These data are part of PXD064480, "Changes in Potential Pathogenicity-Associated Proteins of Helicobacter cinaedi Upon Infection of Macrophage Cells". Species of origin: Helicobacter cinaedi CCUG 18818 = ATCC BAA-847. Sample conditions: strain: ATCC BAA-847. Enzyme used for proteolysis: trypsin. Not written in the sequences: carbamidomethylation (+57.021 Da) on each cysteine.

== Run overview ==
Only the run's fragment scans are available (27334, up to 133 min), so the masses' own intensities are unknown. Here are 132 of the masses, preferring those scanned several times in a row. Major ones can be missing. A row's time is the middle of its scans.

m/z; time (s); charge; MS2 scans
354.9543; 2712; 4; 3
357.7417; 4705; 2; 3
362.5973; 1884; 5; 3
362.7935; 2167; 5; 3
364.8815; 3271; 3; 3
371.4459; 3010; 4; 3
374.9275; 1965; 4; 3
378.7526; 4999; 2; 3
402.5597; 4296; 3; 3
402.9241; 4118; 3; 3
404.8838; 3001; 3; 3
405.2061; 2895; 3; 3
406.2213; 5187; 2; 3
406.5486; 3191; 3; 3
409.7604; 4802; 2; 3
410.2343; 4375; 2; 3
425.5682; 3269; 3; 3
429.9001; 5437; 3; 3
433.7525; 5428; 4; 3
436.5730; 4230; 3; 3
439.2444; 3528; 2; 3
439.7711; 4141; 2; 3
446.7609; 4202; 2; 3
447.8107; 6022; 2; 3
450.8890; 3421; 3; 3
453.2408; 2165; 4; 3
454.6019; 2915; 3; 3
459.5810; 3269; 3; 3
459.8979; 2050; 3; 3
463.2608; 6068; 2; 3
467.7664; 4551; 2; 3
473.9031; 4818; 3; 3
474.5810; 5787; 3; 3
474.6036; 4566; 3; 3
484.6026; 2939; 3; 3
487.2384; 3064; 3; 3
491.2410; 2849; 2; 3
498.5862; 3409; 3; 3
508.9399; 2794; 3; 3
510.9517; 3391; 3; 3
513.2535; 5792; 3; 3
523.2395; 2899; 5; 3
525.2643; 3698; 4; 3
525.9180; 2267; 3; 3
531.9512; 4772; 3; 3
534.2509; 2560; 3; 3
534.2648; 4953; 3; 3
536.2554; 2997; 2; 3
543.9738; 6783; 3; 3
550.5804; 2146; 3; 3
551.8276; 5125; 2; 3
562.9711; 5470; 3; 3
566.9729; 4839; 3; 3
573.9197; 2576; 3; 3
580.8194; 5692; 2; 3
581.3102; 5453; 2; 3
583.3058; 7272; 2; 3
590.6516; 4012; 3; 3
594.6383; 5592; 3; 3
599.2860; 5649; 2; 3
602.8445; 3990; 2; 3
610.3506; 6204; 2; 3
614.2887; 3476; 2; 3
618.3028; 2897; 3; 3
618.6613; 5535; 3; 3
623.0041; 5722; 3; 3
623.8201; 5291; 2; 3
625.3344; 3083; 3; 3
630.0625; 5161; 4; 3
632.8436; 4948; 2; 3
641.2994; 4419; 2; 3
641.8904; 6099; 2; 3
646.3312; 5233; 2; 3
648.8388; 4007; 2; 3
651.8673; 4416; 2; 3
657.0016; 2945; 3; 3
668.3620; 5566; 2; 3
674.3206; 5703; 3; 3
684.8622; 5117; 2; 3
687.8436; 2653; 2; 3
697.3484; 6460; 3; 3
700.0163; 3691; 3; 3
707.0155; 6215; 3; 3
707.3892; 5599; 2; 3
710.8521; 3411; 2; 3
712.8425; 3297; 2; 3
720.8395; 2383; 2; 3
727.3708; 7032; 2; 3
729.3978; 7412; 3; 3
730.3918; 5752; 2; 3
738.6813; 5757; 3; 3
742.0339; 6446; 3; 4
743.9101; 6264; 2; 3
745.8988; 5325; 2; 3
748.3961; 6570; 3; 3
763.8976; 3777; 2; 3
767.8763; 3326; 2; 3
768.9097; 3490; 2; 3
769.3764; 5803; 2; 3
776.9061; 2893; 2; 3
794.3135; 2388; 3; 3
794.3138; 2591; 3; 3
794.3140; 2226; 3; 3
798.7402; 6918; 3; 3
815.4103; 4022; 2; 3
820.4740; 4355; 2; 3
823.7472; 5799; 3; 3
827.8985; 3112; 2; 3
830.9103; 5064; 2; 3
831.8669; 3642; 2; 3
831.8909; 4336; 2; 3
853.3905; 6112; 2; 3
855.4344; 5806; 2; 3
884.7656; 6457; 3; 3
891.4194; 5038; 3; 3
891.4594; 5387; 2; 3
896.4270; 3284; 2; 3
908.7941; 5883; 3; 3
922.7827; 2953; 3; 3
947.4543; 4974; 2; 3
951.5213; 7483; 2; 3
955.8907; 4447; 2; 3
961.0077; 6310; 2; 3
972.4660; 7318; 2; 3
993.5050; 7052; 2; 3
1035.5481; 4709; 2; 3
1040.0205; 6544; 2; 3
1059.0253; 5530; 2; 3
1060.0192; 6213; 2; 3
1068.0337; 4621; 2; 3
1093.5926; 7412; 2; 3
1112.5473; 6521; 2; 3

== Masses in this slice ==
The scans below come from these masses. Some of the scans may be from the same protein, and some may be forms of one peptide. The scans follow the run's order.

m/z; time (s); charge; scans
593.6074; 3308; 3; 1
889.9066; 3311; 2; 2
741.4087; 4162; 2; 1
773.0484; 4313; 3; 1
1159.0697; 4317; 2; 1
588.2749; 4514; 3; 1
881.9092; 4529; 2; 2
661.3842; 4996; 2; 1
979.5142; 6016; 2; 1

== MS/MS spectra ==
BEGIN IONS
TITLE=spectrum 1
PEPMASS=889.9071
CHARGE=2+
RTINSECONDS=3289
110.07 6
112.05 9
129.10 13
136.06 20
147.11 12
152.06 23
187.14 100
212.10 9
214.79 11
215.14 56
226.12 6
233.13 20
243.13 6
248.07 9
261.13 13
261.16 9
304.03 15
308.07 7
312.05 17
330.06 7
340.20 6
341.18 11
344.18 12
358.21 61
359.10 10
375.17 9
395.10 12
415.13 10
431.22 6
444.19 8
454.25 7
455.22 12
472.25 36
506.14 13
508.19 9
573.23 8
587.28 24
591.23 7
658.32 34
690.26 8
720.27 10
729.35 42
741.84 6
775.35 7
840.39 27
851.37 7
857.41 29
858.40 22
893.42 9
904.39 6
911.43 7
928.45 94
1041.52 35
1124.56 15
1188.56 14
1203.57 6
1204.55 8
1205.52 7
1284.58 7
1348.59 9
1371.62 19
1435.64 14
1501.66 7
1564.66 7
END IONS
Suggested sequence: TLESCM[Oxidation]IAQAADNPNK - almost certain, 99%
Protein: Periplasmic protein (HCBAA847_0985, A0AAI8MMC7)
Peak annotations: a2 (187.14); y9 (928.45); y3 (358.21); b2 (215.14); y7 (729.35); y4 (472.25); y10 (1041.52); y6 (658.32); y8 (857.41); y8-NH3 (840.39); y5 (587.28); b8-CH4SO (858.40); internal M[Oxidation]I-CO (233.13); y11-CH4SO (1124.56); y11 (1188.56); y13 (1435.64); internal M[Oxidation]I (261.13); y1-H2O (129.10); b3 (344.18); y4-NH3 (455.22); internal SCM[Oxidation] (395.10); y1 (147.11); y3-NH3 (341.18); b6-H2O (720.27); internal SC (248.07); y2 (261.16); y12 (1348.59); internal NP (212.10); internal SCM[Oxidation]I (508.19); b5-H2O (573.23); y14 (1564.66); internal CM[Oxidation] (308.07); b7 (851.37); y9-NH3 (911.43); b8-H2O (904.39); b4 (431.22); y3-H2O (340.20); internal LE (243.13)

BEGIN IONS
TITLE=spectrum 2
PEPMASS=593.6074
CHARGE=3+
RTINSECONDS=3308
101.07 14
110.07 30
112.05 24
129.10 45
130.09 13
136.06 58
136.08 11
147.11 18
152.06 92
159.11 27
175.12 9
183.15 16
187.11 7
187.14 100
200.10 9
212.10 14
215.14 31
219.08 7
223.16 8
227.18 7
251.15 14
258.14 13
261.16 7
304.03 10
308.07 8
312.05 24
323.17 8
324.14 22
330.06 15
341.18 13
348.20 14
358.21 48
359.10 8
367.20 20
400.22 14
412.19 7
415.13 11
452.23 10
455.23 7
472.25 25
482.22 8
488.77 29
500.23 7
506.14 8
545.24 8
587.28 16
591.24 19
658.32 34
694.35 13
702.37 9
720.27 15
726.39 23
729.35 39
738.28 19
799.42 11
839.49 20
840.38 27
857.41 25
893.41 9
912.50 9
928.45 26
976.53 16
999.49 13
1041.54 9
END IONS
Same neutral mass as scan 1, at another charge and at about the same time. Shared peaks include scan 1's y3, y4, y5, y6, y7, y8, y9 and y10.
Suggested sequence: TLESCM[Oxidation]IAQAADNPNK - almost certain, 99%
Protein: Periplasmic protein (HCBAA847_0985, A0AAI8MMC7)
Peak annotations: a2 (187.14); y3 (358.21); y1-H2O (129.10); y7 (729.35); y6 (658.32); b2 (215.14); y8-NH3 (840.38); y9 (928.45); y4 (472.25); y8 (857.41); b6 (738.28); y1 (147.11); y5 (587.28); b6-H2O (720.27); imm Q (101.07); y1-NH3 (130.09); y3-NH3 (341.18); y10 (1041.54); y4-NH3 (455.23); y2 (261.16)

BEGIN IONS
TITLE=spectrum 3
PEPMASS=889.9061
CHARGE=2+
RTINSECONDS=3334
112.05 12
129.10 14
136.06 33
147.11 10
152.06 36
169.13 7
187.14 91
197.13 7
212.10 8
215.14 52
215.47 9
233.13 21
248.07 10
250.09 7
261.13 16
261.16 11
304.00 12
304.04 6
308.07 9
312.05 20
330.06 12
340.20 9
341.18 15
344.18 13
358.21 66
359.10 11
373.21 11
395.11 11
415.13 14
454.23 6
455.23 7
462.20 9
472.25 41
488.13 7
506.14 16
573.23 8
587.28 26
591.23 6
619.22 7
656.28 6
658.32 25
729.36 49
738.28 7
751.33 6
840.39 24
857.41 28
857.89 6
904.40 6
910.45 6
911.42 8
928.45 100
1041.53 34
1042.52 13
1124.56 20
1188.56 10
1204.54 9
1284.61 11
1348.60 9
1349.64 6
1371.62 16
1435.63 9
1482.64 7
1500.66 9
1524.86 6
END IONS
The same precursor as scan 1. Shared peaks include scan 1's y6, y7, y8, y9, y10, y11, y12 and y13.
Suggested sequence: TLESCM[Oxidation]IAQAADNPNK - almost certain, 99%
Protein: Periplasmic protein (HCBAA847_0985, A0AAI8MMC7)
Peak annotations: y9 (928.45); a2 (187.14); y3 (358.21); b2 (215.14); y7 (729.36); y4 (472.25); y10 (1041.53); y8 (857.41); y5 (587.28); y6 (658.32); y8-NH3 (840.39); internal M[Oxidation]I-CO (233.13); internal M[Oxidation]I (261.13); y3-NH3 (341.18); y1-H2O (129.10); b3 (344.18); y12-CH4SO (1284.61); y2 (261.16); internal SCM[Oxidation] (395.11); y1 (147.11); internal SC (248.07); y11 (1188.56); internal CM[Oxidation] (308.07); y13 (1435.63); y3-H2O (340.20); y12 (1348.60); b14-H2O (1500.66); y9-NH3 (911.42); internal NP (212.10); b6 (738.28); y4-NH3 (455.23); b2-H2O (197.13); b8-H2O (904.40)

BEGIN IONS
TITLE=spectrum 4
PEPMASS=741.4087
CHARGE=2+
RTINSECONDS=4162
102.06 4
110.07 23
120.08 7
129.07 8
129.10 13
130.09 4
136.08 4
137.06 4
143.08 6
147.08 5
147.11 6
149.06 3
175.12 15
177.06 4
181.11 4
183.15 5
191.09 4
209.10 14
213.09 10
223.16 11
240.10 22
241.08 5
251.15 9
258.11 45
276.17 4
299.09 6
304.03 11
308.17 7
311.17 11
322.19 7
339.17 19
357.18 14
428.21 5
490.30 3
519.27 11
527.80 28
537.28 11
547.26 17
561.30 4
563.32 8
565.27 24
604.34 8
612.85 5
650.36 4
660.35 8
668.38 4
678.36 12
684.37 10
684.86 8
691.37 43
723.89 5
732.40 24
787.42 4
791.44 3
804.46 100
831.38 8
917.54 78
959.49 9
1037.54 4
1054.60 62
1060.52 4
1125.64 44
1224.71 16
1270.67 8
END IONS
Suggested sequence: EQVAHILSNTLTR - almost certain, 99%
Protein: lipopolysaccharide heptosyltransferase II (rfaF, A0AAI8QGR4)
Peak annotations: y7 (804.46); y8 (917.54); y9 (1054.60); b2 (258.11); y10 (1125.64); y6 (691.37); y9^2 (527.80); precursor-H2O^2 (732.40); b5 (565.27); imm H (110.07); b2-H2O (240.10); b3-H2O (339.17); b5-H2O (547.26); y11 (1224.71); y1 (175.12); b3 (357.18); internal AH (209.10); b6 (678.36); a5 (537.28); internal HI-CO (223.16); internal HI (251.15); y5 (604.34); b6-H2O (660.35); y10^2 (563.32); internal AHI (322.19); internal VAH (308.17); y11^2 (612.85); b4 (428.21); b2-NH3 (241.08); a1 (102.06); a6 (650.36); y2 (276.17); internal AH-CO (181.11); y4 (490.30); b7 (791.44)

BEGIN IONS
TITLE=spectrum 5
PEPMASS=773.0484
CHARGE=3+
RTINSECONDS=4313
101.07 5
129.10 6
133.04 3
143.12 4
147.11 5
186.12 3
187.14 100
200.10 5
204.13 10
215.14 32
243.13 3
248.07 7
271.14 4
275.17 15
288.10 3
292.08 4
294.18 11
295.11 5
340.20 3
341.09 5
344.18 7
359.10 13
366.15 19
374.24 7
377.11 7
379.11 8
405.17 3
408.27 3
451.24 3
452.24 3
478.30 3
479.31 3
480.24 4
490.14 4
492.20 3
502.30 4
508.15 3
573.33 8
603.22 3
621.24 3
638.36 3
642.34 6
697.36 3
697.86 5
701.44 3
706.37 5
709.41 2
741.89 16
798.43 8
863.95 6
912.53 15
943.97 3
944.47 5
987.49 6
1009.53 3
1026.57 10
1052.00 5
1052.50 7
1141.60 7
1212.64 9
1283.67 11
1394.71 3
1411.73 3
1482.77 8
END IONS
Relative to scan 1, this peptide measures about 538.32 Da heavier. Recurring here: that scan's b2, b3 and y1.
Suggested sequence: TLESCMIAQAADNPNKAQVAGK - almost certain, 99%
Protein: Periplasmic protein (HCBAA847_0985, A0AAI8MMC7)
Peak annotations: a2 (187.14); b2 (215.14); y15^2 (741.89); y9 (912.53); y3 (275.17); internal ESC-H2O (359.10); y13 (1283.67); y10 (1026.57); y2 (204.13); y12 (1212.64); internal SCM (379.11); y15 (1482.77); y16^2 (798.43); y6 (573.33); y20^2 13C (1052.50); internal ESC (377.11); y11 (1141.60); y4 (374.24); internal SC (248.07); b3 (344.18); y19^2 (987.49); y13^2 (642.34); y17^2 (863.95); y1-H2O (129.10); y14-NH3^2 (697.86); imm Q (101.07); y1 (147.11); y14^2 (706.37); y20^2 (1052.00); y18^2 13C (944.47); internal AQ (200.10); internal AQA (271.14); y5 (502.30); internal CM (292.08); internal LE (243.13); y7 (701.44); y14 (1411.73); imm C(cam) (133.04); y14-NH3 (1394.71); internal PNKAQV (638.36); internal ESCM (508.15); internal SCMI (492.20); y14-H2O^2 (697.36); y18^2 (943.97); y2-H2O (186.12); internal PNK (340.20)

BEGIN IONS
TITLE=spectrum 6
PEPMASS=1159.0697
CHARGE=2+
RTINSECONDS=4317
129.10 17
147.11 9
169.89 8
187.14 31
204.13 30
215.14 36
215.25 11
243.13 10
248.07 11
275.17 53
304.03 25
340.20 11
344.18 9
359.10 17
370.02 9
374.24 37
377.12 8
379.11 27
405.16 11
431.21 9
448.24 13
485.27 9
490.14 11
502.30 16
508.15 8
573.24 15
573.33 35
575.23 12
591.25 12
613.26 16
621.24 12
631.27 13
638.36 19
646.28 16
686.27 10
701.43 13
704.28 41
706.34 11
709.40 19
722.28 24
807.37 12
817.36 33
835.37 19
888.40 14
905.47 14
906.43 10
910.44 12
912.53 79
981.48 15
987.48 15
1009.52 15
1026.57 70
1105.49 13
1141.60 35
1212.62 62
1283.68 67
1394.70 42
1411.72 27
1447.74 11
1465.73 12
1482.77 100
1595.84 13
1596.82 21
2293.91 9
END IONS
The same neutral mass as scan 5, at another charge and at about the same time. The peaks in common include scan 5's y9, y10, y11, y12, y13, y14, y15 and y19^2.
Suggested sequence: TLESCMIAQAADNPNKAQVAGK - almost certain, 99%
Protein: Periplasmic protein (HCBAA847_0985, A0AAI8MMC7)
Peak annotations: y15 (1482.77); y9 (912.53); y10 (1026.57); y13 (1283.68); y12 (1212.62); y3 (275.17); y14-NH3 (1394.70); b6-H2O (704.28); y4 (374.24); b2 (215.14); y6 (573.33); y11 (1141.60); b7-H2O (817.36); a2 (187.14); y2 (204.13); y14 (1411.72); internal SCM (379.11); b6 (722.28); b7 (835.37); internal PNKAQV (638.36); y1-H2O (129.10); y5 (502.30); y10-NH3 (1009.52); b5-H2O (573.24); y19^2 (987.48); b8-H2O (888.40); y16 (1595.84); y7 (701.43); b10 (1105.49); y15-NH3 (1465.73); a7 (807.37); b5 (591.25); internal CMI (405.16); internal PNK (340.20); internal SC (248.07); internal LE (243.13); y1 (147.11); y5-NH3 (485.27); b3 (344.18); b4 (431.21); internal ESCM (508.15)

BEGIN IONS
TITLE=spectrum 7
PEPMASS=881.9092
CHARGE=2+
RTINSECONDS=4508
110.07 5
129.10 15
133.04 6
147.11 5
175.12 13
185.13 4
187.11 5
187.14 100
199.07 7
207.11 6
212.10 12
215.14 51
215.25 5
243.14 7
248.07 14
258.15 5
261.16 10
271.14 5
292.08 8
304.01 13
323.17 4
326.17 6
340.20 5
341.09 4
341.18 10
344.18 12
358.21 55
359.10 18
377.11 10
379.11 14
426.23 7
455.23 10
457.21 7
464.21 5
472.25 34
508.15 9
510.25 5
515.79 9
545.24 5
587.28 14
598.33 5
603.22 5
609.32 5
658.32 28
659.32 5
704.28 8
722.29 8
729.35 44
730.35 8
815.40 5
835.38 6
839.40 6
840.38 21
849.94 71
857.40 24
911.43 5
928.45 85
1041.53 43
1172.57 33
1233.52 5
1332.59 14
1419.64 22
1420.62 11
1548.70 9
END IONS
Against scan 3, the neutral mass is about 15.99 Da lighter. Recurring here: scan 3's y2, y3, y4, y5, y6, y7, y9 and y10. Shifted by that mass: scan 3's b6 to 722.29, y11 to 1172.57, y13 to 1419.64.
Suggested sequence: TLESCMIAQAADNPNK - almost certain, 99%
Protein: Periplasmic protein (HCBAA847_0985, A0AAI8MMC7)
Peak annotations: a2 (187.14); y9 (928.45); y3 (358.21); b2 (215.14); y7 (729.35); y10 (1041.53); y4 (472.25); y11 (1172.57); y6 (658.32); y13 (1419.64); y8-NH3 (840.38); internal ESC-H2O (359.10); y1-H2O (129.10); internal SC (248.07); internal SCM (379.11); y5 (587.28); b3 (344.18); internal NP (212.10); y2 (261.16); y4-NH3 (455.23); y3-NH3 (341.18); internal ESC (377.11); internal ESCM (508.15); b6-H2O (704.28); b6 (722.29); internal CM (292.08); internal LE (243.14); y8-H2O (839.40); imm C(cam) (133.04); b3-H2O (326.17); b7 (835.38); y3-H2O (340.20); y9-NH3 (911.43); y1 (147.11); internal AQA (271.14); internal IA (185.13)

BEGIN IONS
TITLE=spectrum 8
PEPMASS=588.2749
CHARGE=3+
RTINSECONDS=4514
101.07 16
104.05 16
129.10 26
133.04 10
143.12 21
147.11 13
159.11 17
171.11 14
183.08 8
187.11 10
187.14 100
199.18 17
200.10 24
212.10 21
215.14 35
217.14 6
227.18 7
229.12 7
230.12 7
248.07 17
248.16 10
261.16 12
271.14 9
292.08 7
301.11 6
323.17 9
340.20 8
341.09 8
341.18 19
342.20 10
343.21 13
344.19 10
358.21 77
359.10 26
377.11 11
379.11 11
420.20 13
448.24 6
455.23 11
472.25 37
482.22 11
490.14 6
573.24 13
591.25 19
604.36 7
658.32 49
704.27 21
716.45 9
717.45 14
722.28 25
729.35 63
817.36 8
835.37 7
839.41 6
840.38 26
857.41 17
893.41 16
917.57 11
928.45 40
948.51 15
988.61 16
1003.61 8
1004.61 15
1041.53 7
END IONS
Same neutral mass as scan 7, in a different charge state and at about the same time. Recurring here: that scan's y1, y2, y3, y4, y6, y7, y9 and y10.
Suggested sequence: TLESCMIAQAADNPNK - almost certain, 99%
Protein: Periplasmic protein (HCBAA847_0985, A0AAI8MMC7)
Peak annotations: a2 (187.14); y3 (358.21); y7 (729.35); y6 (658.32); y9 (928.45); y4 (472.25); b2 (215.14); internal ESC-H2O (359.10); y8-NH3 (840.38); y1-H2O (129.10); b6 (722.28); internal AQ (200.10); internal NP (212.10); b6-H2O (704.27); b5 (591.25); y3-NH3 (341.18); internal SC (248.07); y8 (857.41); imm Q (101.07); imm M (104.05); y8-H2O^2 (420.20); y1 (147.11); y2 (261.16); internal SCM (379.11); internal ESC (377.11); y4-NH3 (455.23); b3 (344.19); imm C(cam) (133.04); internal AQA (271.14); y3-H2O (340.20); b7-H2O (817.36); internal CM (292.08); y10 (1041.53); b7 (835.37); y8-H2O (839.41); internal ADN (301.11)

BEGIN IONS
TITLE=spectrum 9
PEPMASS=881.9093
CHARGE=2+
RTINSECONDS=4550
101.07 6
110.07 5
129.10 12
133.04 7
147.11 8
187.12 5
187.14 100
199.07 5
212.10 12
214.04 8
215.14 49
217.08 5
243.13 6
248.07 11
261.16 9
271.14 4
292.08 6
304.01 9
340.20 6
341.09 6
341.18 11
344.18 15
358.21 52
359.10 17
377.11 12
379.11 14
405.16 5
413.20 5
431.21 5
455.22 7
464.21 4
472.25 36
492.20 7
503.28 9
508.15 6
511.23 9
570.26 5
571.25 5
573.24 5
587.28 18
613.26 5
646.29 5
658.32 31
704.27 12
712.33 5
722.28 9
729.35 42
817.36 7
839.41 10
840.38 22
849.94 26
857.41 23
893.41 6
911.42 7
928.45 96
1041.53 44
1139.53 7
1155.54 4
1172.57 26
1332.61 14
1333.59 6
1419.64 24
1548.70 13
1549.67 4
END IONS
Same precursor as scan 7. The peaks in common include that scan's y4, y5, y6, y7, y9, y10, y11 and y13.
Suggested sequence: TLESCMIAQAADNPNK - almost certain, 99%
Protein: Periplasmic protein (HCBAA847_0985, A0AAI8MMC7)
Peak annotations: a2 (187.14); y9 (928.45); y3 (358.21); b2 (215.14); y10 (1041.53); y7 (729.35); y4 (472.25); y6 (658.32); y11 (1172.57); y13 (1419.64); y8 (857.41); y8-NH3 (840.38); y5 (587.28); internal ESC-H2O (359.10); b3 (344.18); internal SCM (379.11); y12 (1332.61); internal NP (212.10); y1-H2O (129.10); internal ESC (377.11); b6-H2O (704.27); internal SC (248.07); y3-NH3 (341.18); y8-H2O (839.41); b6 (722.28); y2 (261.16); y1 (147.11); b7-H2O (817.36); y4-NH3 (455.22); imm C(cam) (133.04); y9-NH3 (911.42); internal SCMI (492.20); imm Q (101.07); internal CM (292.08); internal LE (243.13); internal ESCM (508.15); y3-H2O (340.20); y5-NH3 (570.26); y7-NH3 (712.33); internal CMI (405.16); b4 (431.21); internal ES-H2O (199.07); internal ES (217.08); b5-H2O (573.24); b4-H2O (413.20); y11-NH3 (1155.54); internal AQA (271.14)

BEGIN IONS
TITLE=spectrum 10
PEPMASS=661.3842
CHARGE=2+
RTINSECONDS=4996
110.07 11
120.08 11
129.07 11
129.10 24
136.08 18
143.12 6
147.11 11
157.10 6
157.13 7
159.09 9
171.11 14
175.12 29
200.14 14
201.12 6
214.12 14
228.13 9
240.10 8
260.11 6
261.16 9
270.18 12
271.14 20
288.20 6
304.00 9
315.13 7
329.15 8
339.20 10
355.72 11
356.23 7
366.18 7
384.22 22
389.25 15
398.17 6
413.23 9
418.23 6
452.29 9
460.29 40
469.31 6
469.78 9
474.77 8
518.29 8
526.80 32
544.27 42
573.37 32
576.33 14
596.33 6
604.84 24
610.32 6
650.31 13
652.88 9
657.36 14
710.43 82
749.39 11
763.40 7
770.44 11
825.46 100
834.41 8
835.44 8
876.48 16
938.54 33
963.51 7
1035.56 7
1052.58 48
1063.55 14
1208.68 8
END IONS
Suggested sequence: LGVNIDHIATLR - almost certain, 99%
Protein: Pyridoxine 5'-phosphate synthase (pdxJ, A0AAI8QHU6)
Peak annotations: y7 (825.46); y6 (710.43); y9 (1052.58); y4 (460.29); y8 (938.54); y5 (573.37); y9^2 (526.80); y1 (175.12); internal GV-CO (129.10); y11^2 (604.84); b4 (384.22); internal GVN (271.14); y3 (389.25); y10^2 (576.33); internal NI-CO (200.14); internal VN (214.12); b2 (171.11); b3 (270.18); y6^2 (355.72); b7 (749.39); imm H (110.07); precursor-NH3^2 (652.88); y7^2 (413.23); internal NI (228.13); y8^2 (469.78); y9-NH3^2 (518.29); y11 (1208.68); a4 (356.23); y9-NH3 (1035.56); internal IDH (366.18); y11-NH3^2 (596.33); y2 (288.20); a2 (143.12); internal GV (157.10)

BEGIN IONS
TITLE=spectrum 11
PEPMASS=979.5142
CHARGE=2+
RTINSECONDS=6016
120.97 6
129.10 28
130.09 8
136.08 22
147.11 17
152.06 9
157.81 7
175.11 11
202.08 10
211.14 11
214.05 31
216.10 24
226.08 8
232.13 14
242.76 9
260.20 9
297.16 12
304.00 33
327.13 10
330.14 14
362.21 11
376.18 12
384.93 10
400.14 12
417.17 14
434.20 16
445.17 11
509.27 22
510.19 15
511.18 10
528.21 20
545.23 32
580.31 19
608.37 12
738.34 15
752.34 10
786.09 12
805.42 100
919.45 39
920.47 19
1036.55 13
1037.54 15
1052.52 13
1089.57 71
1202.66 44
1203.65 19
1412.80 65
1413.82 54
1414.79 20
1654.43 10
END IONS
Suggested sequence: TNSNQPIIGINPGAAFGSAK at M+1 - almost certain, 99%
Protein: lipopolysaccharide heptosyltransferase II (rfaF, A0AAI8QGR4)
Peak annotations: y9 (805.42); y12 (1089.57); y15 (1412.80); y13 (1202.66); y10 (919.45); b5 (545.23); y1-H2O (129.10); b2 (216.10); y5 (509.27); b5-NH3 (528.21); y6 (580.31); y1 (147.11); b7-NH3 (738.34); b4 (417.17); internal SNQ (330.14); internal PGAA (297.16); b4-NH3 (400.14); y4 (362.21); internal PI (211.14); internal NS (202.08); y1-NH3 (130.09)

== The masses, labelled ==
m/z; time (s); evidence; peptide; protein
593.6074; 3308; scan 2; TLESCM[Oxidation]IAQAADNPNK; Periplasmic protein (A0AAI8MMC7)
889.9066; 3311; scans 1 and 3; TLESCM[Oxidation]IAQAADNPNK; Periplasmic protein (A0AAI8MMC7)
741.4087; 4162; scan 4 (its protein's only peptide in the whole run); EQVAHILSNTLTR; rfaF (rests on one peptide)
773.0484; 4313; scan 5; TLESCMIAQAADNPNKAQVAGK; Periplasmic protein (A0AAI8MMC7)
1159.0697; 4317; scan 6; TLESCMIAQAADNPNKAQVAGK; Periplasmic protein (A0AAI8MMC7)
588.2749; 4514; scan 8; TLESCMIAQAADNPNK; Periplasmic protein (A0AAI8MMC7)
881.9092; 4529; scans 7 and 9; TLESCMIAQAADNPNK; Periplasmic protein (A0AAI8MMC7)
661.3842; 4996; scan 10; LGVNIDHIATLR; pdxJ
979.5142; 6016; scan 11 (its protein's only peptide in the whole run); TNSNQPIIGINPGAAFGSAK at M+1; rfaF (rests on one peptide)

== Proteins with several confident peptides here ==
- Scans 1, 2, 3, 5, 6, 7, 8 and 9: 2 peptides of Periplasmic protein (HCBAA847_0985, A0AAI8MMC7). These scans cover residues 56-77 of its 77 residues.
- Scans 4 and 11: 2 peptides of lipopolysaccharide heptosyltransferase II (rfaF, A0AAI8QGR4). These scans cover residues 134-146 and 193-212 of its 377 residues.